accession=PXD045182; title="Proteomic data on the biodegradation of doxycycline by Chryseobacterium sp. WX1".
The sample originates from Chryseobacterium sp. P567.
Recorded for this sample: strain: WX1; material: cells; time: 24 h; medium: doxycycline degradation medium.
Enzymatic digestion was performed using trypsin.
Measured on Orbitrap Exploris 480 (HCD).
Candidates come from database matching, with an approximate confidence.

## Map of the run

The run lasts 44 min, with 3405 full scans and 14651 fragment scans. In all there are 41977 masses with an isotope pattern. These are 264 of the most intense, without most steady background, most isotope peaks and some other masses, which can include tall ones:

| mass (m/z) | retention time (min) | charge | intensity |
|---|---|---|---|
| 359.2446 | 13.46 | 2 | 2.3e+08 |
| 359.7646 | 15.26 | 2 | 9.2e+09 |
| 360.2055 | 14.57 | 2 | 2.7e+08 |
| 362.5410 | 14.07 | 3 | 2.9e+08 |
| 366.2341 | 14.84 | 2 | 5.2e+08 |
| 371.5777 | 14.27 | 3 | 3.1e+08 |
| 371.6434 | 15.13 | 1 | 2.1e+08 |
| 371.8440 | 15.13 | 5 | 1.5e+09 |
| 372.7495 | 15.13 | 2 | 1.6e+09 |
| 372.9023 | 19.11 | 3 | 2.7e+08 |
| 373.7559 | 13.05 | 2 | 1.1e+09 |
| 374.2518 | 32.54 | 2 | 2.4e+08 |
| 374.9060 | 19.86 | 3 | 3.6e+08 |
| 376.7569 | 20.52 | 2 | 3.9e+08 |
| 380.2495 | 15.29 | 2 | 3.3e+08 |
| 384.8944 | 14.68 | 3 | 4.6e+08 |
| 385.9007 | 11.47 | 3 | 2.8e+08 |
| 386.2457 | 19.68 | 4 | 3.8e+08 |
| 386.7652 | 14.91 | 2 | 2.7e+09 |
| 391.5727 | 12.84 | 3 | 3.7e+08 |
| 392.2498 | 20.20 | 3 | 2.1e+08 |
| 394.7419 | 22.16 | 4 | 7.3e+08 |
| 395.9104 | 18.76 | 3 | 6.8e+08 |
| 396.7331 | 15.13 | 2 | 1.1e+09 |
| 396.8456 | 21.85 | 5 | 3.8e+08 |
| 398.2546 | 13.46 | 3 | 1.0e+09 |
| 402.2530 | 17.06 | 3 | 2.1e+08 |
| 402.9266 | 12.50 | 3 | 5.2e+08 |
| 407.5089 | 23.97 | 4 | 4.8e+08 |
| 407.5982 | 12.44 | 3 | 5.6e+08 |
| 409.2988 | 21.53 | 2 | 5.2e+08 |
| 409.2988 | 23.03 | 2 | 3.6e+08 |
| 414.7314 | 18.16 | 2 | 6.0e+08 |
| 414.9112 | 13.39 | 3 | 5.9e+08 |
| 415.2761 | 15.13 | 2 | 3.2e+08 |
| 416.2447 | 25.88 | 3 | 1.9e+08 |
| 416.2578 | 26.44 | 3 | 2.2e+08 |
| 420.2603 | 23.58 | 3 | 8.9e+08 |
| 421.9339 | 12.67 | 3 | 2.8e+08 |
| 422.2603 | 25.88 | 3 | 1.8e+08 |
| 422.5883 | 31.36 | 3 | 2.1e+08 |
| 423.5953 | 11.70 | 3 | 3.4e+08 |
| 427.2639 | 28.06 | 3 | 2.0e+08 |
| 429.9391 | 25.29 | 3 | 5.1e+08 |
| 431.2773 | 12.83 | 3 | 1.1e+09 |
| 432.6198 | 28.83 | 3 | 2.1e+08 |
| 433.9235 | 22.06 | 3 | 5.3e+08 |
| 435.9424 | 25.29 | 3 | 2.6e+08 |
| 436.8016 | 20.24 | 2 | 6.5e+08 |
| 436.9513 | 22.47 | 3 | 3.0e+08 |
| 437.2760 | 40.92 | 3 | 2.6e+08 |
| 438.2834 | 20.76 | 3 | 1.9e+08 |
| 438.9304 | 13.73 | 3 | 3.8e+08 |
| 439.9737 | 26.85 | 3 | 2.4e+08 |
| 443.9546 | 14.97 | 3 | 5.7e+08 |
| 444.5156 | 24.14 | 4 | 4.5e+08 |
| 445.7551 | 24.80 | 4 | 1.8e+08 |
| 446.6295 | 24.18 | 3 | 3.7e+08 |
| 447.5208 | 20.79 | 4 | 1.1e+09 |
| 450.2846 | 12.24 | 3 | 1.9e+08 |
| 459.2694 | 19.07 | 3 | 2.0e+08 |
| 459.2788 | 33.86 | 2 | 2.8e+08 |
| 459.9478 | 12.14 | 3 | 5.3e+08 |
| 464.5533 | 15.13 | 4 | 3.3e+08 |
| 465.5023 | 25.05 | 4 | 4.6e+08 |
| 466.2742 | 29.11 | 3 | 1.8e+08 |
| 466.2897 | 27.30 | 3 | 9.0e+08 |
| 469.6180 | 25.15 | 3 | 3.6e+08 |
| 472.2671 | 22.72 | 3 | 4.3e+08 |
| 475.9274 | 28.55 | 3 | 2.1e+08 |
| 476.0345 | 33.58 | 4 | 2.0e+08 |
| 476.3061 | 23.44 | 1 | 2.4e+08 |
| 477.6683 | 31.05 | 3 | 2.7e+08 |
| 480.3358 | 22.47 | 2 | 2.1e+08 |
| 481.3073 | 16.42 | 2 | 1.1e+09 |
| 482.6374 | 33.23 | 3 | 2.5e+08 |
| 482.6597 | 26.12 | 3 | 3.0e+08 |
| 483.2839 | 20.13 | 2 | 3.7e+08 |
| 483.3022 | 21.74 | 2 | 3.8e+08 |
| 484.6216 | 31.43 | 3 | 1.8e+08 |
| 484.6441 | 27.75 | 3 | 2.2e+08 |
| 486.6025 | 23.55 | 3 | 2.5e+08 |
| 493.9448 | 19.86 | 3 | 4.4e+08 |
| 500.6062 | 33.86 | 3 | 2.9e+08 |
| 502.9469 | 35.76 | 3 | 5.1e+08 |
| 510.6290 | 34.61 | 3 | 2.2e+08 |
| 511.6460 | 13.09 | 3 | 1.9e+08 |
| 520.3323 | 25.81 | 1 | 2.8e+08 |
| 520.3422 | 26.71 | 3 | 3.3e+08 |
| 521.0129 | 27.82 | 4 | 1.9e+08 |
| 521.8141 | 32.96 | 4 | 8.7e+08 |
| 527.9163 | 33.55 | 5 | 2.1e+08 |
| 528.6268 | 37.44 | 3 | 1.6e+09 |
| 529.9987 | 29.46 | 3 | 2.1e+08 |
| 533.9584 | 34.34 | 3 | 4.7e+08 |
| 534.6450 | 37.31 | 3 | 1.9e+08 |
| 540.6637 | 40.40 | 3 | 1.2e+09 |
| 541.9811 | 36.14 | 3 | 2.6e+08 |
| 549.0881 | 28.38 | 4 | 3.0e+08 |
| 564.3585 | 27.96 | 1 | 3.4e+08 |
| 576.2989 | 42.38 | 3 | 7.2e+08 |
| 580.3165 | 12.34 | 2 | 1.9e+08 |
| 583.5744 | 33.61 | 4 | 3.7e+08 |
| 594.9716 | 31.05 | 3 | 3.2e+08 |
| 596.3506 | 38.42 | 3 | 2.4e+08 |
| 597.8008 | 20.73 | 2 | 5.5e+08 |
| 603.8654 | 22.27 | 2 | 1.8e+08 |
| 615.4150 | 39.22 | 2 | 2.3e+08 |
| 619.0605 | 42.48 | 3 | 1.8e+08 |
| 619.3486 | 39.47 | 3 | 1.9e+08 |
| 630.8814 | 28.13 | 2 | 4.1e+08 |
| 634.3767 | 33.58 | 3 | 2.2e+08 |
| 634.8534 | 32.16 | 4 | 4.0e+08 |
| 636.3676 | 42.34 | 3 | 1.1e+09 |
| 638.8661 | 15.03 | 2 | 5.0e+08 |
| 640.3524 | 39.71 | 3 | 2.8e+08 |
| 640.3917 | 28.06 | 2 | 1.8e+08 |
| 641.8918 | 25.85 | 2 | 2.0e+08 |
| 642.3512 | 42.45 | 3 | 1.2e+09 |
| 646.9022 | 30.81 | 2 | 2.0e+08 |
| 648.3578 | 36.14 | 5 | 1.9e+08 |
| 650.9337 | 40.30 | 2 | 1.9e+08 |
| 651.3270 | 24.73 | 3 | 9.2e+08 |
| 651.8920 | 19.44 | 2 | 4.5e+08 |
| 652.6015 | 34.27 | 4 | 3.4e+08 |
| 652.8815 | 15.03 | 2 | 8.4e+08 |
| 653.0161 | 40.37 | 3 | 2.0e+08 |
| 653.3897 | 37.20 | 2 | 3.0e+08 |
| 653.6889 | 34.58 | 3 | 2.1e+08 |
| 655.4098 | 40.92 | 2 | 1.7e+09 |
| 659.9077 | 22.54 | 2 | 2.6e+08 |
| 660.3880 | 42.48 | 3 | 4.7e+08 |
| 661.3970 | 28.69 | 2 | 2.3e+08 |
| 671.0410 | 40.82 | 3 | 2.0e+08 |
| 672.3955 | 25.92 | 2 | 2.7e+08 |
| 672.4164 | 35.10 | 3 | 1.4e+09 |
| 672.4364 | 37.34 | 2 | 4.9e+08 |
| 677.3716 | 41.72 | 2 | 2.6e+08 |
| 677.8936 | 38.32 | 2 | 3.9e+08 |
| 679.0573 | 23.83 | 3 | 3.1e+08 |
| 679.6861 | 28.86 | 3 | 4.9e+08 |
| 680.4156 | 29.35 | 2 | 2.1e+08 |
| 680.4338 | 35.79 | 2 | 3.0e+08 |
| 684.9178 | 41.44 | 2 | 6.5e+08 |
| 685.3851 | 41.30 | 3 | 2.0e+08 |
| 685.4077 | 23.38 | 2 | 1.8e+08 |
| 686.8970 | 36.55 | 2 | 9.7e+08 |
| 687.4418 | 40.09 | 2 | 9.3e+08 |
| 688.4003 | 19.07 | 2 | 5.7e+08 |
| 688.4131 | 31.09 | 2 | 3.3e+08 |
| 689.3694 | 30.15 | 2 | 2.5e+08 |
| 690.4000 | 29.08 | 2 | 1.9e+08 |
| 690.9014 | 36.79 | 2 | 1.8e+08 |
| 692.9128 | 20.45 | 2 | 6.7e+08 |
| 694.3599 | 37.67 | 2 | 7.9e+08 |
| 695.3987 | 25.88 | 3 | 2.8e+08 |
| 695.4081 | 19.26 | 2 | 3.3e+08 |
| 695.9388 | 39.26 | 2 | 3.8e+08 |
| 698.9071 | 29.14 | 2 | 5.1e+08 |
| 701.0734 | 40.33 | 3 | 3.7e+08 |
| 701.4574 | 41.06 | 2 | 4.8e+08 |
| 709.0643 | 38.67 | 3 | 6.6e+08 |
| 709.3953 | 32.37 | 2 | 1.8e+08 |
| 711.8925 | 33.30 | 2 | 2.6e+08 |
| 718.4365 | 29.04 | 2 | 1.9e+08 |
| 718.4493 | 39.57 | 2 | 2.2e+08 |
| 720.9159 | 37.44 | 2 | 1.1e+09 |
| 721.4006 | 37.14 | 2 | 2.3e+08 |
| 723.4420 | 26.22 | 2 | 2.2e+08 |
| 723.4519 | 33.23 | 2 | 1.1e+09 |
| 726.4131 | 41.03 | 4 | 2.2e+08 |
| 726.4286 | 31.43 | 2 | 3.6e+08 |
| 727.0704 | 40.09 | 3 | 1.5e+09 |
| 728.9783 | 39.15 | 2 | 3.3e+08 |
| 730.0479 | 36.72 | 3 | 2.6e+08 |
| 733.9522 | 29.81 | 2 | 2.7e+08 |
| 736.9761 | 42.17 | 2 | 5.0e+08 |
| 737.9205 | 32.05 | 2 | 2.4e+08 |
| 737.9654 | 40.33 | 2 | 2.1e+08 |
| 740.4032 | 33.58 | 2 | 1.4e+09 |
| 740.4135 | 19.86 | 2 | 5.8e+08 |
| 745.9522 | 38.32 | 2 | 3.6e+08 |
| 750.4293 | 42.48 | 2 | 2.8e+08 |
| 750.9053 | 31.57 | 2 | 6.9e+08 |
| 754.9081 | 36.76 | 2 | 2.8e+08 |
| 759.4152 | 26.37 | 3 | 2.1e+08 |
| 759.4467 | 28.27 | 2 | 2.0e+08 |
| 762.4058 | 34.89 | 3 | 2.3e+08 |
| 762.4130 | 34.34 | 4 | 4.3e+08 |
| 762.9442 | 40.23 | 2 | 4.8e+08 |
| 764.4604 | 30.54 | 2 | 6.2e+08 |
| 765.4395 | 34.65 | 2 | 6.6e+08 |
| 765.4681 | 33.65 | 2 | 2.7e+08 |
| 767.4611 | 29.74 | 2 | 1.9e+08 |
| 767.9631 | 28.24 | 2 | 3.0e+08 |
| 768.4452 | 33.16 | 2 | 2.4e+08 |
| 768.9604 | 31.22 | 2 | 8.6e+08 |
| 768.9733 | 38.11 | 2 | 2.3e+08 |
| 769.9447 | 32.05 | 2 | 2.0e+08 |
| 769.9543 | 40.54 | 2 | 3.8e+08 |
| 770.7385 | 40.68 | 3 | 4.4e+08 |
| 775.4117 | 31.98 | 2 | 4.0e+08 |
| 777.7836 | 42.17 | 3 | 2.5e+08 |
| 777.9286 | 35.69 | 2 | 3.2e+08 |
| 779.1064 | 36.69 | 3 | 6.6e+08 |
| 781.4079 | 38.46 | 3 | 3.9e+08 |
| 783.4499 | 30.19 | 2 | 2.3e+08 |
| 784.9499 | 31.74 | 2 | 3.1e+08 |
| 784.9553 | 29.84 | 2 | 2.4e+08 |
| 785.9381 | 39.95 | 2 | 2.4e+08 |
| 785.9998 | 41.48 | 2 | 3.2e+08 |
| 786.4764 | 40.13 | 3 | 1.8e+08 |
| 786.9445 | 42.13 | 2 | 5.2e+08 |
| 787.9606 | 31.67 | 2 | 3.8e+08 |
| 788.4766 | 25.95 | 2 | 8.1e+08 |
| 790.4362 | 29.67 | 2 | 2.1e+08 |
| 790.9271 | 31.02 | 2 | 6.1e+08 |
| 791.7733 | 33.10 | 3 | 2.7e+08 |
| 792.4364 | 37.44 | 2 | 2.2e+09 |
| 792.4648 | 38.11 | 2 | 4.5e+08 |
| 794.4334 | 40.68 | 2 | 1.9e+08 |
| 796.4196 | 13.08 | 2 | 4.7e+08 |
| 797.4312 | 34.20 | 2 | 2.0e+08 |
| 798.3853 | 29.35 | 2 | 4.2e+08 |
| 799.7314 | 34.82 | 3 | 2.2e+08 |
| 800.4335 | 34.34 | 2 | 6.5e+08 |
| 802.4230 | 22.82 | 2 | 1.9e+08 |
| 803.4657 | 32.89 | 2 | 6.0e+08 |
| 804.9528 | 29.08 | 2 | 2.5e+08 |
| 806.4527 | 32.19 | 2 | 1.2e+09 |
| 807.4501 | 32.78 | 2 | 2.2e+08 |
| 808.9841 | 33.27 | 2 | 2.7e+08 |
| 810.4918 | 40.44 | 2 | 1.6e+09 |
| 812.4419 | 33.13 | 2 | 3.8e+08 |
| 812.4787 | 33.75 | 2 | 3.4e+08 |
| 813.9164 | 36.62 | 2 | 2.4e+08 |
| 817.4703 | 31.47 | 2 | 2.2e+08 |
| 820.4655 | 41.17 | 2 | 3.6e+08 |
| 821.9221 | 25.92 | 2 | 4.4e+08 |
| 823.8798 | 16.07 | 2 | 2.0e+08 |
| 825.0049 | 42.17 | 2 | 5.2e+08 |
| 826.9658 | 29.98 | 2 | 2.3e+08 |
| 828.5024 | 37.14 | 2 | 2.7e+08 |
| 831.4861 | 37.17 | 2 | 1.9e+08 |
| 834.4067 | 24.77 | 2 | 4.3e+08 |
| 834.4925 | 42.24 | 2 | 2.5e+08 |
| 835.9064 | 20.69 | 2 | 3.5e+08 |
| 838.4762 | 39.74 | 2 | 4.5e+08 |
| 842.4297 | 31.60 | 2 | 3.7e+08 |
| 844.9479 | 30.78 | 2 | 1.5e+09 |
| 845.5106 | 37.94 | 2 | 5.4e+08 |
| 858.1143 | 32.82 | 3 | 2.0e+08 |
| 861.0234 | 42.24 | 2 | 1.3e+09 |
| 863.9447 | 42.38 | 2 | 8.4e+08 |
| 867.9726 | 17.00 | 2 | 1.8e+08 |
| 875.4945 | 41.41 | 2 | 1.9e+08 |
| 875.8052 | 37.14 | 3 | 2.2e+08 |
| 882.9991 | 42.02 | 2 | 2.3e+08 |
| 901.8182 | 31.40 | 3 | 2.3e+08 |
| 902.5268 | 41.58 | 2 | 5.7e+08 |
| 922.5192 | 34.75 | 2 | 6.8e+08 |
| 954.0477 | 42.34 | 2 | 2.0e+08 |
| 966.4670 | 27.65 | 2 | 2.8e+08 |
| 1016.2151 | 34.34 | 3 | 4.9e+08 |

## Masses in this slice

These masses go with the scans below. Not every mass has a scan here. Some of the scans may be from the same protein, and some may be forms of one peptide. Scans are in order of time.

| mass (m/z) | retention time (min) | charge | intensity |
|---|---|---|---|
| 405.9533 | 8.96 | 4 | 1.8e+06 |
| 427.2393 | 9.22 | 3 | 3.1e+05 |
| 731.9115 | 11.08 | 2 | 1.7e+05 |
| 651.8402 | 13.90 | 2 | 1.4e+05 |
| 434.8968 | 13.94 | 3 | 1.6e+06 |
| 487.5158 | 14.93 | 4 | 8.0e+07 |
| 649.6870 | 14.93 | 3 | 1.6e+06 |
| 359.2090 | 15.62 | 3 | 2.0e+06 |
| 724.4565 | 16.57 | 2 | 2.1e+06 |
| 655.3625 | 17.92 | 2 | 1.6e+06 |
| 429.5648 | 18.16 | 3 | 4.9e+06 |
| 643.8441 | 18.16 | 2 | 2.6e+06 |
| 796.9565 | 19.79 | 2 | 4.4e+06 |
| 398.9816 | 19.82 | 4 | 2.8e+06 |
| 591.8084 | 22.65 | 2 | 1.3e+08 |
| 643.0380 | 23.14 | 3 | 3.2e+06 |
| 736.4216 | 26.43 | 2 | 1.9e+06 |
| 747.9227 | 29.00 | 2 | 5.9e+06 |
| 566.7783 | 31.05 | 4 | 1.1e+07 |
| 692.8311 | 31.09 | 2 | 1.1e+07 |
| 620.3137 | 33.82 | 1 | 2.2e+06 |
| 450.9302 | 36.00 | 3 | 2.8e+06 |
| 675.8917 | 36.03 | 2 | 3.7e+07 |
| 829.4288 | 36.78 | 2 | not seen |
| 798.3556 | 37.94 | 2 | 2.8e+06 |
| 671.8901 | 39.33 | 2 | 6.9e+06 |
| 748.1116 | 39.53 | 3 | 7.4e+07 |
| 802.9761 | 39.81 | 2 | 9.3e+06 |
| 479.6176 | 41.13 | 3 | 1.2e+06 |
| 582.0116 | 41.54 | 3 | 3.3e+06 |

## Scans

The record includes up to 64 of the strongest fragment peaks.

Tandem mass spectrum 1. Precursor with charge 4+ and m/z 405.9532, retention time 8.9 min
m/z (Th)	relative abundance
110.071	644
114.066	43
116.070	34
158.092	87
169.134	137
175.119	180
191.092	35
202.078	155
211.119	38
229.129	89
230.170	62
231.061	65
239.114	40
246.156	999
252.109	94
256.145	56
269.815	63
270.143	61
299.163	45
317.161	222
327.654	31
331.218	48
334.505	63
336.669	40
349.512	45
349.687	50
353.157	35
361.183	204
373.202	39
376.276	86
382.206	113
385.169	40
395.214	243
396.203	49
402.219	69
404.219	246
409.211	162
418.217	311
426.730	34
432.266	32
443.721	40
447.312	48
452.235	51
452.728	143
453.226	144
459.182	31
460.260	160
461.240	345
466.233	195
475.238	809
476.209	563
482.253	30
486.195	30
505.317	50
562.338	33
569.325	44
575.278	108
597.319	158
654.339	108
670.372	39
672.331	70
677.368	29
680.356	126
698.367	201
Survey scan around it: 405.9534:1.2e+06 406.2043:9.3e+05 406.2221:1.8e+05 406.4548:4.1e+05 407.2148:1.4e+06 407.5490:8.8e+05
Top candidate: (tmt)-TEHTHNPVDDAR (secure)
Source protein: Exonuclease (AOB46_20425, A0A0N0IU74, Chryseobacterium indologenes)
Assigned peaks:
- 175.12: y1
- 246.16: y2
- 361.18: y3
- 476.21: y4
- 575.28: y5
- 672.33: y6
- 336.67: y6^2
- 331.22: b1
- 460.26: b2
- 597.32: b3
- 299.16: b3^2
- 698.37: b4
- 349.69: b4^2
- 418.22: b5^2
- 475.24: b6^2
- 317.16: b6^3
- 349.51: b7^3
- 158.09: y1-NH3
- 229.13: y2-NH3
- 459.18: y4-NH3
- 680.36: b4-H2O
- 409.21: b5-H2O^2
- 466.23: b6-H2O^2
- 432.27: a2
- 569.33: a3
- 670.37: a4
- 211.12: HT-CO internal
- 231.06: DD internal
- 239.11: HT internal
- 252.11: HN internal
- 353.16: THN internal
- 110.07: H immonium
- 230.17: whole tag

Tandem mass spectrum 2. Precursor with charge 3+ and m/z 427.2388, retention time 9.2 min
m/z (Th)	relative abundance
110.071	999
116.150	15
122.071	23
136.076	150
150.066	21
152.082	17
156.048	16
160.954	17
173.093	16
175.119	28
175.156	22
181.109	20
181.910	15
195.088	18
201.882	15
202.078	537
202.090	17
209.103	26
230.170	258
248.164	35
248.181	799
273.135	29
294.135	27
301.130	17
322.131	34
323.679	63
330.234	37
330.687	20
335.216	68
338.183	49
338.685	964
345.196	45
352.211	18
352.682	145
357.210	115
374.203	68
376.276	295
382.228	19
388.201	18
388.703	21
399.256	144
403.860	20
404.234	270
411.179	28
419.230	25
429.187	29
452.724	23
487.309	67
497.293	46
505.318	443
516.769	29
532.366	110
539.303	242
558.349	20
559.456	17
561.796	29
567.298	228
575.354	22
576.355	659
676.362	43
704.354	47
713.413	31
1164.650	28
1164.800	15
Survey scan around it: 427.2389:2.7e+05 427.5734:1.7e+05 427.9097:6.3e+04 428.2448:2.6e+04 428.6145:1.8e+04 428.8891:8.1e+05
Top candidate: (tmt)-SSYHAEK(tmt) (secure)
Source protein: Lipoyl synthase (lipA, A0A1Z3VXC1, Chryseobacterium indologenes)
Assigned peaks:
- 376.28: y1
- 505.32: y2
- 576.36: y3
- 713.41: y4
- 357.21: y4^2
- 404.23: b2
- 567.30: b3
- 704.35: b4
- 352.68: b4^2
- 388.20: b5^2
- 452.72: b6^2
- 487.31: y2-H2O
- 558.35: y3-H2O
- 539.30: a3
- 676.36: a4
- 181.11: HA-CO internal
- 209.10: HA internal
- 273.14: YH-CO internal
- 301.13: YH internal
- 110.07: H immonium
- 136.08: Y immonium
- 230.17: whole tag

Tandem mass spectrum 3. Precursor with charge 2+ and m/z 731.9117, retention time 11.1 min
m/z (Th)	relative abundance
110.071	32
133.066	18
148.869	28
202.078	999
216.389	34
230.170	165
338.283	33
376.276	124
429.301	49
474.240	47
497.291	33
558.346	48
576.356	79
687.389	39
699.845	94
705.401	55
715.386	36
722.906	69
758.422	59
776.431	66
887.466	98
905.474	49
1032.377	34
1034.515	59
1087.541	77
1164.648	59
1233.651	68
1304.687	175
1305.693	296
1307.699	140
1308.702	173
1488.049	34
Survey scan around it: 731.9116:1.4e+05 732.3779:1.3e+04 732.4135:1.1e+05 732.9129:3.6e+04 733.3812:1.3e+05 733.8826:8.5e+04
Top candidate: AK(tmt)EEAEAEK(tmt) (secure)
Source protein: 3-methyl-2-oxobutanoate hydroxymethyltransferase (panB, A0A1Z3W5L1, Chryseobacterium indologenes)
Assigned peaks:
- 376.28: y1
- 576.36: y3
- 705.40: y4
- 776.43: y5
- 905.47: y6
- 1034.52: y7
- 429.30: b2
- 558.35: b3
- 687.39: b4
- 758.42: b5
- 887.47: b6
- 1087.54: b8
- 722.91: p-H2O^2
- 230.17: whole tag

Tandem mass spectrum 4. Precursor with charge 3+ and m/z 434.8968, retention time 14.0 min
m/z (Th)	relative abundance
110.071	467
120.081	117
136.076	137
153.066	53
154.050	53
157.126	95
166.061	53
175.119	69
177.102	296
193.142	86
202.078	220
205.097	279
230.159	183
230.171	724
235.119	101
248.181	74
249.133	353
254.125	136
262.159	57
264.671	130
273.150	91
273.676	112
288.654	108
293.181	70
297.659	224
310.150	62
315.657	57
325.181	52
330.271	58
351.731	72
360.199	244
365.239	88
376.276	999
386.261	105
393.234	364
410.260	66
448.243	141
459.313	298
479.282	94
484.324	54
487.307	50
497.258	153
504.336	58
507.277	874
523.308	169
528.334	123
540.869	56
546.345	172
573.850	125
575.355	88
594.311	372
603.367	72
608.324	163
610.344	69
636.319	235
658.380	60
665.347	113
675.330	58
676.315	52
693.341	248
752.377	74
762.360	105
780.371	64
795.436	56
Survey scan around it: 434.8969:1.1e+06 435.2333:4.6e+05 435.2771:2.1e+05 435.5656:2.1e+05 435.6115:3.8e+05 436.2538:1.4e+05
Top candidate: (tmt)-YNEGSM(ox)K(tmt) (secure)
Source protein: Aldo/keto reductase (EU348_09665, A0A411DM72, Chryseobacterium indologenes)
Assigned peaks:
- 376.28: y1
- 523.31: y2
- 262.16: y2^2
- 610.34: y3
- 393.23: b1
- 507.28: b2
- 636.32: b3
- 693.34: b4
- 780.37: b5
- 459.31: y2-CH4SO
- 230.16: y2-CH4SO^2
- 546.35: y3-CH4SO
- 603.37: y4-CH4SO
- 325.18: y4-H2O^2
- 675.33: b4-H2O
- 676.32: b4-NH3
- 762.36: b5-H2O
- 365.24: a1
- 479.28: a2
- 608.32: a3
- 665.35: a4
- 752.38: a5
- 136.08: Y immonium
- 230.17: whole tag

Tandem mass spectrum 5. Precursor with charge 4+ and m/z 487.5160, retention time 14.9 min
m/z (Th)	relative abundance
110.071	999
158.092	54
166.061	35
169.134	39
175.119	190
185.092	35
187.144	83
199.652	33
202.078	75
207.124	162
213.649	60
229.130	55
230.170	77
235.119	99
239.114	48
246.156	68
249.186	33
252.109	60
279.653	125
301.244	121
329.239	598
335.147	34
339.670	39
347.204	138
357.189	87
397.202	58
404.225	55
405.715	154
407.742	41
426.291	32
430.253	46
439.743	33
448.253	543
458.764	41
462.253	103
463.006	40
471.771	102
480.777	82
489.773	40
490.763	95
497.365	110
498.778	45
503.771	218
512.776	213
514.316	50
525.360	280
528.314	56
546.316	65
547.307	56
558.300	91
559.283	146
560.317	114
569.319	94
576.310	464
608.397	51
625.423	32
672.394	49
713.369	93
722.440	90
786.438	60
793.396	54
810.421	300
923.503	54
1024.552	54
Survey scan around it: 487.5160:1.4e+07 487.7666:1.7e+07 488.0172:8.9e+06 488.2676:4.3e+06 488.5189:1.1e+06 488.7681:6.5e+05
Top candidate: (tmt)-VPVM(ox)NHTIPHQTTAR (secure)
Source protein: Small ribosomal subunit protein uS5 (rpsE, A0A1Z3W7G6, Chryseobacterium indologenes)
Assigned peaks:
- 175.12: y1
- 246.16: y2
- 347.20: y3
- 448.25: y4
- 576.31: y5
- 713.37: y6
- 357.19: y6^2
- 810.42: y7
- 405.72: y7^2
- 329.24: b1
- 426.29: b2
- 525.36: b3
- 672.39: b4
- 786.44: b5
- 923.50: b6
- 462.25: b6^2
- 1024.55: b7
- 512.78: b7^2
- 569.32: b8^2
- 158.09: y1-NH3
- 229.13: y2-NH3
- 558.30: y5-H2O
- 559.28: y5-NH3
- 279.65: y5-H2O^2
- 793.40: y7-NH3
- 397.20: y7-NH3^2
- 608.40: b4-CH4SO
- 722.44: b5-CH4SO
- 503.77: b7-H2O^2
- 560.32: b8-H2O^2
- 301.24: a1
- 497.37: a3
- 207.12: PH-CO internal
- 235.12: PH internal
- 239.11: HT internal
- 252.11: NH internal
- 110.07: H immonium
- 230.17: whole tag

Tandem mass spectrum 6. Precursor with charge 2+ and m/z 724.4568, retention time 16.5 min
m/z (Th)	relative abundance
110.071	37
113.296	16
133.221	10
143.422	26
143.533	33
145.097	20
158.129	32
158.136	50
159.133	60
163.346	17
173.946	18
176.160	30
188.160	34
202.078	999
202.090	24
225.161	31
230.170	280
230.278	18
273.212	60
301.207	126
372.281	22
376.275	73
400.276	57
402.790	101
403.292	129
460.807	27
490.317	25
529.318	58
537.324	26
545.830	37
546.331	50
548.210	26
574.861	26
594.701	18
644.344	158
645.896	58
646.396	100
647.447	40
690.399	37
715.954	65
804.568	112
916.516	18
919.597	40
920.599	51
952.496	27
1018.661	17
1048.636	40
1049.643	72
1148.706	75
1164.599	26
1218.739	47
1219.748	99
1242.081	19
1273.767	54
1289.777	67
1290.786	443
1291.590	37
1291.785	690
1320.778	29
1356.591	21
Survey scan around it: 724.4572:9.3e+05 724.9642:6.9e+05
Top candidate: (tmt)-AVEDAK(tmt)K(tmt) (probable)
Source protein: Small ribosomal subunit protein uS5 (rpsE, A0A1Z3W7G6, Chryseobacterium indologenes)
Assigned peaks:
- 376.28: y1
- 804.57: y3
- 919.60: y4
- 1048.64: y5
- 301.21: b1
- 400.28: b2
- 529.32: b3
- 644.34: b4
- 273.21: a1
- 372.28: a2
- 230.17: whole tag

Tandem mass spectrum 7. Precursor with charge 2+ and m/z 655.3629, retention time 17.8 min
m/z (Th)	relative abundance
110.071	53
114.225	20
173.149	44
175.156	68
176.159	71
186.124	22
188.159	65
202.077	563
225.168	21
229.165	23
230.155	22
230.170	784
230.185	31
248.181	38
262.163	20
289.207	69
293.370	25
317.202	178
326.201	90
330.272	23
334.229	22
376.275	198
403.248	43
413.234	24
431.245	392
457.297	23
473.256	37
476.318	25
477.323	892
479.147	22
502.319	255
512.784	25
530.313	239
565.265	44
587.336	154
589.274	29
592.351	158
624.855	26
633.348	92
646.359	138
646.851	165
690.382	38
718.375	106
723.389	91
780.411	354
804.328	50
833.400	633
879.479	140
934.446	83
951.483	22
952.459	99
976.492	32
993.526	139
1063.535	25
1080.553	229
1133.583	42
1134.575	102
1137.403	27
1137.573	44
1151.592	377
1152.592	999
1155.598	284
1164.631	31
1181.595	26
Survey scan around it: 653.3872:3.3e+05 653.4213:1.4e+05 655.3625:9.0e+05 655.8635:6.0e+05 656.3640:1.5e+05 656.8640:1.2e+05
Top candidate: (tmt)-SNVGMDTK(tmt) (secure)
Source protein: Outer membrane protein/protective antigen OMA87 (EU348_01455, A0A411DHR9, Chryseobacterium indologenes)
Assigned peaks:
- 376.28: y1
- 477.32: y2
- 592.35: y3
- 723.39: y4
- 780.41: y5
- 879.48: y6
- 993.53: y7
- 317.20: b1
- 431.25: b2
- 530.31: b3
- 587.34: b4
- 718.38: b5
- 833.40: b6
- 934.45: b7
- 976.49: y7-NH3
- 413.23: b2-H2O
- 289.21: a1
- 403.25: a2
- 502.32: a3
- 690.38: a5
- 646.36: p-H2O^2
- 646.85: p-NH3^2
- 230.17: whole tag

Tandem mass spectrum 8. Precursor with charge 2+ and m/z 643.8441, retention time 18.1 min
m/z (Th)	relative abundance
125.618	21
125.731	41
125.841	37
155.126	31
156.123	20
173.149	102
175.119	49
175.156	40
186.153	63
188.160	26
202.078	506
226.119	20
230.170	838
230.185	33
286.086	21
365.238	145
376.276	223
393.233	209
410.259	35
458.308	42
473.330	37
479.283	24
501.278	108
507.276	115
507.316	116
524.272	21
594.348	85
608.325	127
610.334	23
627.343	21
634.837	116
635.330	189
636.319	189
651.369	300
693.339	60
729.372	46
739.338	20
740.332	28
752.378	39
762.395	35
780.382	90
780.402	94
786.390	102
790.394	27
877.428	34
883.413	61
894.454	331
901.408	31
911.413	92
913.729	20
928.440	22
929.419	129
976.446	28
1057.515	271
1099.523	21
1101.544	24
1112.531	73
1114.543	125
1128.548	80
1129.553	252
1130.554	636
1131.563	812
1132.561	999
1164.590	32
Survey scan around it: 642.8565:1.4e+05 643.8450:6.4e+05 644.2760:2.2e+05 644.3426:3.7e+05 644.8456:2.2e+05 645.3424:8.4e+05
Relative to scan 4, the neutral mass is about 15.99 Da lighter. The peaks in common include scan 4's b1, b2, b3, b4 and y1. Shifted by that mass: scan 4's y2 to 507.32, y3 to 594.35.
Top candidate: (tmt)-YNEGSMK(tmt) (secure)
Source protein: Aldo/keto reductase (EU348_09665, A0A411DM72, Chryseobacterium indologenes)
Assigned peaks:
- 376.28: y1
- 507.32: y2
- 594.35: y3
- 651.37: y4
- 894.45: y6
- 393.23: b1
- 507.28: b2
- 636.32: b3
- 693.34: b4
- 911.41: b6
- 762.40: y5-H2O
- 877.43: y6-NH3
- 365.24: a1
- 479.28: a2
- 608.33: a3
- 883.41: a6
- 634.84: p-H2O^2
- 635.33: p-NH3^2
- 230.17: whole tag

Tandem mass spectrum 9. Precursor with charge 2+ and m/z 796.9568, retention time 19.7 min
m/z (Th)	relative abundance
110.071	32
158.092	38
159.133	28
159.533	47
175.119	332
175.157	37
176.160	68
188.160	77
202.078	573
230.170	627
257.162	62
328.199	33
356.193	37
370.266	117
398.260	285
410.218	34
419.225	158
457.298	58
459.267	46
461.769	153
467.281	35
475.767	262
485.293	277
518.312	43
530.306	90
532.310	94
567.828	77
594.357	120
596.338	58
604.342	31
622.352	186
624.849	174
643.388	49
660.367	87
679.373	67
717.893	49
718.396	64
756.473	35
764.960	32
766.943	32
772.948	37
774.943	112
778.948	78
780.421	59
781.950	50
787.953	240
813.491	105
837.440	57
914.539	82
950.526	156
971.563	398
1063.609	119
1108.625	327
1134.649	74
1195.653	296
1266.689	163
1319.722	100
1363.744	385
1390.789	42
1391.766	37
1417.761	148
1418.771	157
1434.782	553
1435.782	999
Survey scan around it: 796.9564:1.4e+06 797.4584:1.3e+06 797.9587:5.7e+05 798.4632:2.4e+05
Top candidate: (tmt)-PASHGTGLIAGGAVR (secure)
Source protein: Small ribosomal subunit protein uS5 (rpsE, A0A1Z3W7G6, Chryseobacterium indologenes)
Assigned peaks:
- 175.12: y1
- 459.27: y5
- 530.31: y6
- 643.39: y7
- 756.47: y8
- 813.49: y9
- 914.54: y10
- 971.56: y11
- 1108.63: y12
- 1195.65: y13
- 1266.69: y14
- 398.26: b2
- 485.29: b3
- 622.35: b4
- 679.37: b5
- 780.42: b6
- 837.44: b7
- 419.23: b7^2
- 950.53: b8
- 475.77: b8^2
- 1063.61: b9
- 532.31: b9^2
- 1134.65: b10
- 567.83: b10^2
- 596.34: b11^2
- 624.85: b12^2
- 1319.72: b13
- 660.37: b13^2
- 158.09: y1-NH3
- 257.16: y2-NH3
- 328.20: y3-NH3
- 467.28: b3-H2O
- 604.34: b4-H2O
- 410.22: b7-H2O^2
- 370.27: a2
- 457.30: a3
- 594.36: a4
- 787.95: p-H2O^2
- 110.07: H immonium
- 230.17: whole tag

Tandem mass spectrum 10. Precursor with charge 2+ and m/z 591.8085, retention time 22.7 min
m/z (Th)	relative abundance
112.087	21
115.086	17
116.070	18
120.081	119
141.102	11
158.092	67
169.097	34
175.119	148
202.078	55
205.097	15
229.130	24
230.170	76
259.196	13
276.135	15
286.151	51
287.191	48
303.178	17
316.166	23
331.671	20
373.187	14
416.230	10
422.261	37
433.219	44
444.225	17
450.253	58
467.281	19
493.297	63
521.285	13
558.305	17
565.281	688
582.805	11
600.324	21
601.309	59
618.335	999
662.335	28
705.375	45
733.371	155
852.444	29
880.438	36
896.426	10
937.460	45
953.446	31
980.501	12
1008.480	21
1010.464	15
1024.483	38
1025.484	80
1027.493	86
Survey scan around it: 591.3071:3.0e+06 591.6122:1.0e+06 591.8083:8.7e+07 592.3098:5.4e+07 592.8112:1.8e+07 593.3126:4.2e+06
Top candidate: (tmt)-GYDPAFGAR (secure)
Source protein: Chaperone protein ClpB (clpB, A0A411DSM7, Chryseobacterium indologenes)
Assigned peaks:
- 175.12: y1
- 303.18: y3
- 521.29: y5
- 618.34: y6
- 896.43: y8
- 287.19: b1
- 450.25: b2
- 565.28: b3
- 662.34: b4
- 733.37: b5
- 880.44: b6
- 937.46: b7
- 158.09: y1-NH3
- 229.13: y2-NH3
- 286.15: y3-NH3
- 433.22: y4-NH3
- 601.31: y6-NH3
- 259.20: a1
- 422.26: a2
- 705.38: a5
- 852.44: a6
- 582.81: p-H2O^2
- 141.10: PA-CO internal
- 169.10: PA internal
- 205.10: FG internal
- 276.14: AFG internal
- 316.17: PAF internal
- 373.19: PAFG internal
- 444.23: PAFGA internal
- 112.09: R-NH3 immonium
- 120.08: F immonium
- 230.17: whole tag

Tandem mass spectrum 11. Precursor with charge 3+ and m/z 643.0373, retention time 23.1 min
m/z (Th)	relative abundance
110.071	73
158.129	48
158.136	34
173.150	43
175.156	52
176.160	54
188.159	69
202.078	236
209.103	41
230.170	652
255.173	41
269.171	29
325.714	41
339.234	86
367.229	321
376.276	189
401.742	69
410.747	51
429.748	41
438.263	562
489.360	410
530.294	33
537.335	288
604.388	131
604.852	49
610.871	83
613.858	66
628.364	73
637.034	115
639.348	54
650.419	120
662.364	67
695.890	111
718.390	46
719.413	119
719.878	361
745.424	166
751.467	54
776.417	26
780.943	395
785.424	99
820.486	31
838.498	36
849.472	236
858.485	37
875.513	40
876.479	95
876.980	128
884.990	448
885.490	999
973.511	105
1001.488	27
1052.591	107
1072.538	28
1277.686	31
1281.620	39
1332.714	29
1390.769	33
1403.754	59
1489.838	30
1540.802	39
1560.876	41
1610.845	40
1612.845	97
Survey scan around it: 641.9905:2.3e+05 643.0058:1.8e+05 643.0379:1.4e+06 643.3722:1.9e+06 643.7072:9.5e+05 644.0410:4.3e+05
Top candidate: (tmt)-HAVLTSVDRDDLK(tmt) (secure)
Source protein: Lipoyl synthase (lipA, A0A1Z3VXC1, Chryseobacterium indologenes)
Assigned peaks:
- 376.28: y1
- 489.36: y2
- 604.39: y3
- 719.41: y4
- 875.51: y5
- 1277.69: y9
- 639.35: y9^2
- 1390.77: y10
- 695.89: y10^2
- 1489.84: y11
- 745.42: y11^2
- 1560.88: y12
- 780.94: y12^2
- 367.23: b1
- 438.26: b2
- 537.34: b3
- 269.17: b3^2
- 650.42: b4
- 325.71: b4^2
- 751.47: b5
- 838.50: b6
- 1052.59: b8
- 604.85: b9^2
- 662.36: b10^2
- 719.88: b11^2
- 776.42: b12^2
- 858.49: y5-NH3
- 429.75: y5-NH3^2
- 973.51: y6-NH3
- 820.49: b6-H2O
- 410.75: b6-H2O^2
- 339.23: a1
- 637.03: p-H2O^3
- 110.07: H immonium
- 230.17: whole tag

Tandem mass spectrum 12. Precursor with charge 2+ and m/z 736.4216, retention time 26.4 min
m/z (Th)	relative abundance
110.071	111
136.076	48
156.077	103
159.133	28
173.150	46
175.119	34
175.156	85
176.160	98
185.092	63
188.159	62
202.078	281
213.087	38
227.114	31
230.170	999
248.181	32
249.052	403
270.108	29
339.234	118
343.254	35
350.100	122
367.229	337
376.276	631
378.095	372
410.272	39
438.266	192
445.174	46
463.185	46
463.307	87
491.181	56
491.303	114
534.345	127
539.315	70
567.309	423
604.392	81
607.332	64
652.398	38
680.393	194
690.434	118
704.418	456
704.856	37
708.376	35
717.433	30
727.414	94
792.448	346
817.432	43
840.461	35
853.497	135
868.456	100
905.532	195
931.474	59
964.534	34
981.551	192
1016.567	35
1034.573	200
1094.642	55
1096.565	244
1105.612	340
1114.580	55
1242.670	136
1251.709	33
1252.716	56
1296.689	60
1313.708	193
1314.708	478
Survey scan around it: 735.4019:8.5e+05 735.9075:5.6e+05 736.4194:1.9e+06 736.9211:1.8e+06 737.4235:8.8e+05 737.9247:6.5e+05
Top candidate: (tmt)-HAEIGMLDK(tmt) (secure)
Source protein: DNA mismatch repair protein MutS (mutS, A0A411DS10, Chryseobacterium indologenes)
Assigned peaks:
- 376.28: y1
- 491.30: y2
- 604.39: y3
- 792.45: y5
- 905.53: y6
- 1034.57: y7
- 1105.61: y8
- 367.23: b1
- 438.27: b2
- 567.31: b3
- 680.39: b4
- 868.46: b6
- 1096.57: b8
- 1016.57: y7-H2O
- 339.23: a1
- 410.27: a2
- 539.32: a3
- 652.40: a4
- 840.46: a6
- 727.41: p-H2O^2
- 110.07: H immonium
- 230.17: whole tag

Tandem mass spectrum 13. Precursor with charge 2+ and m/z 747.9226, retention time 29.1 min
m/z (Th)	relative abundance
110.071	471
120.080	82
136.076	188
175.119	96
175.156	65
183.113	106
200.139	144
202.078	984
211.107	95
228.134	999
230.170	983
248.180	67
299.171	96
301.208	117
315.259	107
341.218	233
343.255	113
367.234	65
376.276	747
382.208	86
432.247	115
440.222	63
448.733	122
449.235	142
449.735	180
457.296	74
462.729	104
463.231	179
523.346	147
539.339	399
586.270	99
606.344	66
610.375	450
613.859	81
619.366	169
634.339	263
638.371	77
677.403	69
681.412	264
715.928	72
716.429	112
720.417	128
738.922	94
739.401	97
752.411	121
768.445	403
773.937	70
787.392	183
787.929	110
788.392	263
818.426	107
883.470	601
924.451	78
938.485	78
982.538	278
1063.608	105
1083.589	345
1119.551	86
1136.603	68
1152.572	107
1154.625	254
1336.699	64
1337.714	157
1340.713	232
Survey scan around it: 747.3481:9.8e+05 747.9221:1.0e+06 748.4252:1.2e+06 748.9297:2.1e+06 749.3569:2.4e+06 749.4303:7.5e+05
Top candidate: LNIATVDSAAYK(tmt) (secure)
Source protein: Carboxymuconolactone decarboxylase family protein (EU348_15595, A0A411DQ82, Chryseobacterium indologenes)
Assigned peaks:
- 376.28: y1
- 539.34: y2
- 610.38: y3
- 681.41: y4
- 768.45: y5
- 883.47: y6
- 982.54: y7
- 1083.59: y8
- 1154.63: y9
- 228.13: b2
- 341.22: b3
- 211.11: b2-NH3
- 938.49: b10-H2O
- 200.14: a2
- 738.92: p-H2O^2
- 739.40: p-NH3^2
- 299.17: NIA internal
- 136.08: Y immonium
- 230.17: whole tag

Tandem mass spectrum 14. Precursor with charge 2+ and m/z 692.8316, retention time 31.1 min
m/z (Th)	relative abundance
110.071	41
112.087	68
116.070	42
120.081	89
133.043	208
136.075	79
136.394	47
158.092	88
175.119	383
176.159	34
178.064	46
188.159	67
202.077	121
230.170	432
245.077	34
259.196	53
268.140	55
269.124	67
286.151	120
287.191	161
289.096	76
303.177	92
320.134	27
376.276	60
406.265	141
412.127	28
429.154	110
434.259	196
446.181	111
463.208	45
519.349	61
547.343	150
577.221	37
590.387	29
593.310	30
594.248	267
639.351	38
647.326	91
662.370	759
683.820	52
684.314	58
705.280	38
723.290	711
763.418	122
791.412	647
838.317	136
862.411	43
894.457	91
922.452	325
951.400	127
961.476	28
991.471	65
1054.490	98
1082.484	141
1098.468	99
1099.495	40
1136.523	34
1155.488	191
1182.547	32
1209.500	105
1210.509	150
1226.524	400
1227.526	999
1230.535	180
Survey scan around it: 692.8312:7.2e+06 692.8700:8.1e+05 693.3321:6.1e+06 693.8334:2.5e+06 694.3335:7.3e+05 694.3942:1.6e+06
Top candidate: (tmt)-GFLDEMC(cam)QR (secure)
Source protein: DNA mismatch repair protein MutS (mutS, A0A411DS10, Chryseobacterium indologenes)
Assigned peaks:
- 175.12: y1
- 303.18: y2
- 463.21: y3
- 594.25: y4
- 723.29: y5
- 838.32: y6
- 951.40: y7
- 1098.47: y8
- 287.19: b1
- 434.26: b2
- 547.34: b3
- 662.37: b4
- 791.41: b5
- 922.45: b6
- 1082.48: b7
- 158.09: y1-NH3
- 286.15: y2-NH3
- 446.18: y3-NH3
- 577.22: y4-NH3
- 705.28: y5-H2O
- 259.20: a1
- 406.27: a2
- 519.35: a3
- 763.42: a5
- 894.46: a6
- 1054.49: a7
- 683.82: p-H2O^2
- 684.31: p-NH3^2
- 245.08: DE internal
- 289.10: C(cam)Q internal
- 112.09: R-NH3 immonium
- 120.08: F immonium
- 133.04: C(cam) immonium
- 230.17: whole tag

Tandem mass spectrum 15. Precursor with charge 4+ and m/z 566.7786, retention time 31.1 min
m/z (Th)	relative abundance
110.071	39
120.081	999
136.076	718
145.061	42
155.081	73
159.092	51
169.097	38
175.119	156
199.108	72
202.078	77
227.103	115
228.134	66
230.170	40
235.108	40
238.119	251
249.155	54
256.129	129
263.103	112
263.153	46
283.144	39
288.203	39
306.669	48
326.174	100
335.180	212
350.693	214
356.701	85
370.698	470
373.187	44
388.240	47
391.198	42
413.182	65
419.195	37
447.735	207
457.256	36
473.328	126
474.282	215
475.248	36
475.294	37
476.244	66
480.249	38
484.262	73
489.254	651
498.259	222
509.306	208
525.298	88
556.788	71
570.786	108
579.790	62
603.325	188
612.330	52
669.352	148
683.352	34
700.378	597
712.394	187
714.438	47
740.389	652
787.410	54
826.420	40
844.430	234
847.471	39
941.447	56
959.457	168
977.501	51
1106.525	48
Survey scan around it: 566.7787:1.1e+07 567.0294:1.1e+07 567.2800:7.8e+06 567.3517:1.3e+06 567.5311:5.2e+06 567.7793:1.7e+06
Top candidate: (tmt)-ASHSGAPGTYFDGSPEWIR (secure)
Source protein: Aldo/keto reductase (EU348_09665, A0A411DM72, Chryseobacterium indologenes)
Assigned peaks:
- 175.12: y1
- 288.20: y2
- 474.28: y3
- 603.33: y4
- 700.38: y5
- 350.69: y5^2
- 787.41: y6
- 844.43: y7
- 959.46: y8
- 1106.53: y9
- 388.24: b2
- 525.30: b3
- 263.15: b3^2
- 612.33: b4
- 306.67: b4^2
- 669.35: b5
- 335.18: b5^2
- 740.39: b6
- 370.70: b6^2
- 447.74: b8^2
- 498.26: b9^2
- 579.79: b10^2
- 457.26: y3-NH3
- 683.35: y5-NH3
- 826.42: y7-H2O
- 941.45: y8-H2O
- 326.17: b5-H2O^2
- 977.50: b9-H2O
- 489.25: b9-H2O^2
- 570.79: b10-H2O^2
- 712.39: a6
- 145.06: SG internal
- 155.08: PG internal
- 169.10: AP internal
- 199.11: PE-CO internal
- 227.10: PE internal
- 235.11: FD-CO internal
- 238.12: PGT-H2O internal
- 256.13: PGT internal
- 263.10: FD internal
- 413.18: PEW internal
- 419.20: PGTY internal
- 110.07: H immonium
- 120.08: F immonium
- 136.08: Y immonium
- 159.09: W immonium
- 230.17: whole tag

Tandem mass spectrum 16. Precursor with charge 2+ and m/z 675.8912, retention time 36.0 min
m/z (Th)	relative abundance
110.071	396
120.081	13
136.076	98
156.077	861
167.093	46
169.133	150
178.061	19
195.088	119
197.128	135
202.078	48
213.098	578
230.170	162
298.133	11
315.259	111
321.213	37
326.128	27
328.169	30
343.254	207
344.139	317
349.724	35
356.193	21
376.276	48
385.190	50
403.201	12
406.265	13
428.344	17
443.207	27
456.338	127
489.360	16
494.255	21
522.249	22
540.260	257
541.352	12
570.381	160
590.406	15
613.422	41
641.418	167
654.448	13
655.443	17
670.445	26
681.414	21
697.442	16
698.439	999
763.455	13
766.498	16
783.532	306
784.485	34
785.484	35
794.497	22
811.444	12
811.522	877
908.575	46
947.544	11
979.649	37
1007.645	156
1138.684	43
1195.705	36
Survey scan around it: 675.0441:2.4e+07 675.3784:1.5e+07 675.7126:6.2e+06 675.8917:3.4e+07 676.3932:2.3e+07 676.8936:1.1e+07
Top candidate: (tmt)-IINAGIPVMGH (secure)
Source protein: 3-methyl-2-oxobutanoate hydroxymethyltransferase (panB, A0A1Z3W5L1, Chryseobacterium indologenes)
Assigned peaks:
- 156.08: y1
- 213.10: y2
- 344.14: y3
- 443.21: y4
- 540.26: y5
- 343.25: b1
- 456.34: b2
- 570.38: b3
- 641.42: b4
- 698.44: b5
- 811.52: b6
- 908.58: b7
- 1007.65: b8
- 1138.68: b9
- 1195.71: b10
- 195.09: y2-H2O
- 326.13: y3-H2O
- 681.41: b5-NH3
- 794.50: b6-NH3
- 315.26: a1
- 428.34: a2
- 613.42: a4
- 670.45: a5
- 783.53: a6
- 979.65: a8
- 169.13: PV-CO internal
- 197.13: PV internal
- 328.17: PVM internal
- 356.19: INAG internal
- 385.19: PVMG internal
- 110.07: H immonium
- 230.17: whole tag

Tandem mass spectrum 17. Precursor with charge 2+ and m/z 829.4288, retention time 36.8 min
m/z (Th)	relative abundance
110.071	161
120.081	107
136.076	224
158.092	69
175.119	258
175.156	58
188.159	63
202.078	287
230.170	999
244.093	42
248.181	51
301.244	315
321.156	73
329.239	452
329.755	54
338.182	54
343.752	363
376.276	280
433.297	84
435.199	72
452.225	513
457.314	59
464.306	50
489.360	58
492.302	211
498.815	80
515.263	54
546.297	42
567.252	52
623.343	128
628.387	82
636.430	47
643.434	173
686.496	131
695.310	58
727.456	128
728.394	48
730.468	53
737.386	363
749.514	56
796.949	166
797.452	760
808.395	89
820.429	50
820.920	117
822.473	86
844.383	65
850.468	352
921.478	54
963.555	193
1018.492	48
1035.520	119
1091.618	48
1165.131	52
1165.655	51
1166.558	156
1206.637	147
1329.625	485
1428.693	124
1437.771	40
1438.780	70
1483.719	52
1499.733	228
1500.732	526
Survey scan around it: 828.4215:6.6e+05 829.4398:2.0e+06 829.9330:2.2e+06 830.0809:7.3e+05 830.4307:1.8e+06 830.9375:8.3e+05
Top candidate: (tmt)-VYMNLLQDNYR (secure)
Source protein: Soluble NSF attachment protein, SNAP (EU348_14495, A0A411DPP3, Chryseobacterium indologenes)
Assigned peaks:
- 175.12: y1
- 338.18: y2
- 452.23: y3
- 567.25: y4
- 695.31: y5
- 808.40: y6
- 921.48: y7
- 1035.52: y8
- 1166.56: y9
- 1329.63: y10
- 329.24: b1
- 492.30: b2
- 623.34: b3
- 737.39: b4
- 850.47: b5
- 963.56: b6
- 1091.62: b7
- 1206.64: b8
- 158.09: y1-NH3
- 321.16: y2-NH3
- 435.20: y3-NH3
- 1018.49: y8-NH3
- 301.24: a1
- 464.31: a2
- 822.47: a5
- 820.43: p-H2O^2
- 820.92: p-NH3^2
- 244.09: QD internal
- 136.08: Y immonium
- 230.17: whole tag

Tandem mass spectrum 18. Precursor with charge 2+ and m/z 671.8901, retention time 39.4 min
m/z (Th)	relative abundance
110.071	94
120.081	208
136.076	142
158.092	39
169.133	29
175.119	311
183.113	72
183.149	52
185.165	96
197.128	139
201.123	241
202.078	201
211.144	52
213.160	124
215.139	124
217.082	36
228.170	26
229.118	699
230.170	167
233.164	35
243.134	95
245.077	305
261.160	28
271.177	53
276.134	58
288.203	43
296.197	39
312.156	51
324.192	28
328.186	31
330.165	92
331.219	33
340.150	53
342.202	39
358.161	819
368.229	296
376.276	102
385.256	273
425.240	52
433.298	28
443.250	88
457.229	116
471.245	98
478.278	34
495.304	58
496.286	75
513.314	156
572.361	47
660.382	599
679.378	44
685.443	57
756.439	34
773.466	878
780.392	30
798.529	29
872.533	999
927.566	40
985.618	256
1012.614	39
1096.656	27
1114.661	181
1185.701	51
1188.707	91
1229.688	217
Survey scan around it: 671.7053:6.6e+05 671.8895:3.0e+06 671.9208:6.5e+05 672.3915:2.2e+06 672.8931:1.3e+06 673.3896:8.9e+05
Top candidate: IDEIVLFQPLR (secure)
Source protein: Chaperone protein ClpB (clpB, A0A411DSM7, Chryseobacterium indologenes)
Assigned peaks:
- 175.12: y1
- 288.20: y2
- 385.26: y3
- 513.31: y4
- 660.38: y5
- 773.47: y6
- 872.53: y7
- 985.62: y8
- 1114.66: y9
- 1229.69: y10
- 229.12: b2
- 358.16: b3
- 471.25: b4
- 158.09: y1-NH3
- 271.18: y2-NH3
- 368.23: y3-NH3
- 495.30: y4-H2O
- 496.29: y4-NH3
- 756.44: y6-NH3
- 1096.66: y9-H2O
- 340.15: b3-H2O
- 201.12: a2
- 330.17: a3
- 443.25: a4
- 183.15: PL-CO internal
- 185.17: IV-CO internal
- 211.14: PL internal
- 213.16: IV internal
- 215.14: EI-CO internal
- 217.08: DE-CO internal
- 233.16: LF-CO internal
- 243.13: EI internal
- 245.08: DE internal
- 261.16: LF internal
- 276.13: FQ internal
- 324.19: EIV-H2O internal
- 342.20: EIV internal
- 457.23: DEIV internal
- 120.08: F immonium

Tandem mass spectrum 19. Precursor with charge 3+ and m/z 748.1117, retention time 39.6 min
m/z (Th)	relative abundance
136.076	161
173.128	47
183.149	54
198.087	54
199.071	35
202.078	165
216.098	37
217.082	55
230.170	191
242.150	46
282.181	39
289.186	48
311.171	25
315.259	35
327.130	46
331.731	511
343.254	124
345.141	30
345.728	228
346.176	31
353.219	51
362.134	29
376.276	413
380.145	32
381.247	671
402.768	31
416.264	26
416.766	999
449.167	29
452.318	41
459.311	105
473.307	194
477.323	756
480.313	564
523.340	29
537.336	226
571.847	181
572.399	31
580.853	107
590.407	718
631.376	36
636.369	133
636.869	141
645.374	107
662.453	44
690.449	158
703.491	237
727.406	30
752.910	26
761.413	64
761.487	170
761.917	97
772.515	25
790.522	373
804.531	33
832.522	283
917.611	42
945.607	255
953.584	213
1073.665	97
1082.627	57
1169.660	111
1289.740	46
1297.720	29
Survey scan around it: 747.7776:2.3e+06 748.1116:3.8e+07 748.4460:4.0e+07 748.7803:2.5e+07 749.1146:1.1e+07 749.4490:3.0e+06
Top candidate: (tmt)-IHPIAALQSEYSILTK(tmt) (secure)
Source protein: Aldo/keto reductase (EU348_09665, A0A411DM72, Chryseobacterium indologenes)
Assigned peaks:
- 376.28: y1
- 477.32: y2
- 590.41: y3
- 703.49: y4
- 790.52: y5
- 953.58: y6
- 1082.63: y7
- 1169.66: y8
- 1297.72: y9
- 343.25: b1
- 480.31: b2
- 289.19: b3^2
- 690.45: b4
- 345.73: b4^2
- 761.49: b5
- 381.25: b5^2
- 832.52: b6
- 416.77: b6^2
- 945.61: b7
- 473.31: b7^2
- 1073.67: b8
- 537.34: b8^2
- 580.85: b9^2
- 1289.74: b10
- 645.37: b10^2
- 459.31: y2-H2O
- 572.40: y3-H2O
- 772.52: y5-H2O
- 571.85: b9-H2O^2
- 636.37: b10-H2O^2
- 761.41: b12-H2O^2
- 315.26: a1
- 452.32: a2
- 662.45: a4
- 804.53: a6
- 917.61: a7
- 198.09: QS-H2O internal
- 199.07: SE-H2O internal
- 216.10: QS internal
- 217.08: SE internal
- 242.15: LQ internal
- 282.18: PIA internal
- 327.13: QSE-H2O internal
- 345.14: QSE internal
- 353.22: PIAA internal
- 362.13: SEY-H2O internal
- 380.15: SEY internal
- 136.08: Y immonium
- 230.17: whole tag
- 636.87: b10-H2O^2 iso1
- 761.92: b12-H2O^2 iso1

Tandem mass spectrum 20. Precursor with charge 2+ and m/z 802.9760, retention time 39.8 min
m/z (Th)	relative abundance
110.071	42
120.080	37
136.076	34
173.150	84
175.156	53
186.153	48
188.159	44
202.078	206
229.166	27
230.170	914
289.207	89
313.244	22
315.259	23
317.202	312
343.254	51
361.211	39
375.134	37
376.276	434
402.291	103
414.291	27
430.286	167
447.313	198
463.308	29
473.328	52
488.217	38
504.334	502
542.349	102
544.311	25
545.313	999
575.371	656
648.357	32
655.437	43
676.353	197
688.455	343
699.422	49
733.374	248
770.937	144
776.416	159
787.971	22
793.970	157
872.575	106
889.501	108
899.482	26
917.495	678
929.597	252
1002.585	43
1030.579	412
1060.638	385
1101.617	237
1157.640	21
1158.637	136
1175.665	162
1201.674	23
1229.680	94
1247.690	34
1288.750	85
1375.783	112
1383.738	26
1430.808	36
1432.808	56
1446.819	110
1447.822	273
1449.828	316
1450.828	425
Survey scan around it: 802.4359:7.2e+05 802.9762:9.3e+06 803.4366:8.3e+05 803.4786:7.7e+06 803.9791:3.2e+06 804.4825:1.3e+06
Top candidate: (tmt)-SLDMGALIAGAK(tmt) (secure)
Source protein: Chaperone protein ClpB (clpB, A0A411DSM7, Chryseobacterium indologenes)
Assigned peaks:
- 376.28: y1
- 447.31: y2
- 504.33: y3
- 575.37: y4
- 688.46: y5
- 872.58: y7
- 929.60: y8
- 1060.64: y9
- 1175.67: y10
- 1288.75: y11
- 317.20: b1
- 430.29: b2
- 545.31: b3
- 676.35: b4
- 733.37: b5
- 917.50: b7
- 1030.58: b8
- 1101.62: b9
- 1158.64: b10
- 1229.68: b11
- 899.48: b7-H2O
- 289.21: a1
- 402.29: a2
- 648.36: a4
- 889.50: a7
- 1002.59: a8
- 1201.67: a11
- 793.97: p-H2O^2
- 375.13: DMGA internal
- 230.17: whole tag

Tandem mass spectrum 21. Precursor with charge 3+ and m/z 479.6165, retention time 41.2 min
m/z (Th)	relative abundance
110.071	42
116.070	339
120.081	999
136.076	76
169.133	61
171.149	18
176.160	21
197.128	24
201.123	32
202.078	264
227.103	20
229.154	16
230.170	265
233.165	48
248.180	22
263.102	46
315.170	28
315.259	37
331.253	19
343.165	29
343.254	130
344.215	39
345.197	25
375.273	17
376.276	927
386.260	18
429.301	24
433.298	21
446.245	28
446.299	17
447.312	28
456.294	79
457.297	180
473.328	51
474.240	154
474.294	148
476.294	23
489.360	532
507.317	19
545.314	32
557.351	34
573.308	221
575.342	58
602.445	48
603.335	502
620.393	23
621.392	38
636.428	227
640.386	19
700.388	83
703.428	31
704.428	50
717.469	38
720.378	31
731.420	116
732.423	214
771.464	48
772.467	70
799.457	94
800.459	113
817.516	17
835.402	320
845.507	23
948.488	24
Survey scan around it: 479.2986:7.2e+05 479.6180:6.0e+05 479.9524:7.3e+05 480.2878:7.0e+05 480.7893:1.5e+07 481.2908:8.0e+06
Top candidate: (tmt)-DEVFDLLK(tmt) (secure)
Source protein: Chaperone protein ClpB (clpB, A0A411DSM7, Chryseobacterium indologenes)
Assigned peaks:
- 376.28: y1
- 489.36: y2
- 602.45: y3
- 717.47: y4
- 345.20: b1
- 474.24: b2
- 573.31: b3
- 720.38: b4
- 835.40: b5
- 948.49: b6
- 446.25: a2
- 545.31: a3
- 263.10: FD internal
- 120.08: F immonium
- 230.17: whole tag

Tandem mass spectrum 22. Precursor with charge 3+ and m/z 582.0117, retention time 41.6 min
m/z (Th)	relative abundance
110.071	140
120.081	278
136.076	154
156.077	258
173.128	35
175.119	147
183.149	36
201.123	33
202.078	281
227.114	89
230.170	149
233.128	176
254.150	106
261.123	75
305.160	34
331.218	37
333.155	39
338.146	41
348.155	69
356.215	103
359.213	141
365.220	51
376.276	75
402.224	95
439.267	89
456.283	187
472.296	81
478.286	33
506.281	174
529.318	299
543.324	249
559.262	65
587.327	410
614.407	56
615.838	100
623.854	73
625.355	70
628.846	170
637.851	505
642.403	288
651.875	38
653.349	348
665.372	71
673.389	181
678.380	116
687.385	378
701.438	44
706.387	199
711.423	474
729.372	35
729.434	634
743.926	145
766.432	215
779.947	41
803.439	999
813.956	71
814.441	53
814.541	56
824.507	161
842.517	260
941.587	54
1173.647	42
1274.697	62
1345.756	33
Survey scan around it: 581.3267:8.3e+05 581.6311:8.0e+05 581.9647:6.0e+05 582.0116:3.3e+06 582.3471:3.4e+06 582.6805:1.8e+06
Top candidate: (tmt)-ELGISLVPYSPLAR (secure)
Source protein: Aldo/keto reductase (EU348_09665, A0A411DM72, Chryseobacterium indologenes)
Assigned peaks:
- 175.12: y1
- 543.32: y5
- 706.39: y6
- 803.44: y7
- 402.22: y7^2
- 359.21: b1
- 472.30: b2
- 529.32: b3
- 642.40: b4
- 729.43: b5
- 842.52: b6
- 941.59: b7
- 439.27: y4-NH3
- 711.42: b5-H2O
- 824.51: b6-H2O
- 331.22: a1
- 614.41: a4
- 701.44: a5
- 173.13: IS-CO internal
- 201.12: IS internal
- 233.13: PY-CO internal
- 261.12: PY internal
- 348.16: PYS internal
- 136.08: Y immonium
- 230.17: whole tag

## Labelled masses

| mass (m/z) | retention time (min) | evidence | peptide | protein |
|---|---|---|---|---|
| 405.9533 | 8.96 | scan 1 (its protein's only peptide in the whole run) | (tmt)-TEHTHNPVDDAR | Exonuclease (A0A0N0IU74) (rests on one peptide) |
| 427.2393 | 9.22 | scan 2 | (tmt)-SSYHAEK(tmt) | lipA |
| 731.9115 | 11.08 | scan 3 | AK(tmt)EEAEAEK(tmt) | panB |
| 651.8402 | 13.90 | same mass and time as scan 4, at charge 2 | (tmt)-YNEGSM(ox)K(tmt) | Aldo/keto reductase (A0A411DM72) |
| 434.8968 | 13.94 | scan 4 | (tmt)-YNEGSM(ox)K(tmt) | Aldo/keto reductase (A0A411DM72) |
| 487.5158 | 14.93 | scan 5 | (tmt)-VPVM(ox)NHTIPHQTTAR | rpsE |
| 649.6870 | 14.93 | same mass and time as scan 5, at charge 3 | (tmt)-VPVM(ox)NHTIPHQTTAR | rpsE |
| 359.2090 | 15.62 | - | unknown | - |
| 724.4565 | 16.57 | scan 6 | (tmt)-AVEDAK(tmt)K(tmt) | rpsE |
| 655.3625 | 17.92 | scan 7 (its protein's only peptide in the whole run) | (tmt)-SNVGMDTK(tmt) | Outer membrane protein/protective antigen OMA87 (A0A411DHR9) (rests on one peptide) |
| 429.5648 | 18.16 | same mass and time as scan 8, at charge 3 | (tmt)-YNEGSMK(tmt) | Aldo/keto reductase (A0A411DM72) |
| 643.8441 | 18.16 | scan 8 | (tmt)-YNEGSMK(tmt) | Aldo/keto reductase (A0A411DM72) |
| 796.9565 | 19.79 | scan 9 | (tmt)-PASHGTGLIAGGAVR | rpsE |
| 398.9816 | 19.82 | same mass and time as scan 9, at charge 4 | (tmt)-PASHGTGLIAGGAVR | rpsE |
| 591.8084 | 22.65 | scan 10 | (tmt)-GYDPAFGAR | clpB |
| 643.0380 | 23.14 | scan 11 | (tmt)-HAVLTSVDRDDLK(tmt) | lipA |
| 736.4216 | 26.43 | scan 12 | (tmt)-HAEIGMLDK(tmt) | mutS |
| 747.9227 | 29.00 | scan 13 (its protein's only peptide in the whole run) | LNIATVDSAAYK(tmt) | Carboxymuconolactone decarboxylase family protein (A0A411DQ82) (rests on one peptide) |
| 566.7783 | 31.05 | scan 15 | (tmt)-ASHSGAPGTYFDGSPEWIR | Aldo/keto reductase (A0A411DM72) |
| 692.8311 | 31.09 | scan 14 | (tmt)-GFLDEMC(cam)QR | mutS |
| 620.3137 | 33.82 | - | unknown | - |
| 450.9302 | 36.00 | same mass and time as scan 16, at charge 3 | (tmt)-IINAGIPVMGH | panB |
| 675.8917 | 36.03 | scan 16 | (tmt)-IINAGIPVMGH | panB |
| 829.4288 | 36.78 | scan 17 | (tmt)-VYMNLLQDNYR | Soluble NSF attachment protein, SNAP (A0A411DPP3) |
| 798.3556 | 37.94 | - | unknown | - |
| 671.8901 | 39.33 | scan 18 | IDEIVLFQPLR | clpB |
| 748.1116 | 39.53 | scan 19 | (tmt)-IHPIAALQSEYSILTK(tmt) | Aldo/keto reductase (A0A411DM72) |
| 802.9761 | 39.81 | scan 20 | (tmt)-SLDMGALIAGAK(tmt) | clpB |
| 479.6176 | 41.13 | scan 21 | (tmt)-DEVFDLLK(tmt) | clpB |
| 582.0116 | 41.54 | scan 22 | (tmt)-ELGISLVPYSPLAR | Aldo/keto reductase (A0A411DM72) |

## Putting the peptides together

- Scans 2 and 11: 2 peptides of Lipoyl synthase (lipA, A0A1Z3VXC1, Chryseobacterium indologenes). These scans cover residues 104-116 and 279-285 of its 288 residues.
- Scans 3 and 16: 2 peptides of 3-methyl-2-oxobutanoate hydroxymethyltransferase (panB, A0A1Z3W5L1, Chryseobacterium indologenes). These scans cover residues 134-144 and 162-170 of its 271 residues.
- Scans 4, 8, 15, 19 and 22: 4 peptides of Aldo/keto reductase (EU348_09665, A0A411DM72, Chryseobacterium indologenes). These scans cover residues 91-109, 173-188, 200-213 and 323-329 of its 333 residues.
- Scans 5, 6 and 9: 3 peptides of Small ribosomal subunit protein uS5 (rpsE, A0A1Z3W7G6, Chryseobacterium indologenes). These scans cover residues 69-75, 80-94 and 104-118 of its 173 residues.
- Scans 10, 18, 20 and 21: 4 peptides of Chaperone protein ClpB (clpB, A0A411DSM7, Chryseobacterium indologenes). These scans cover residues 237-248, 742-749, 760-770 and 810-818 of its 863 residues.
- Scans 12 and 14: 2 peptides of DNA mismatch repair protein MutS (mutS, A0A411DS10, Chryseobacterium indologenes). These scans cover residues 440-448 and 642-650 of its 863 residues.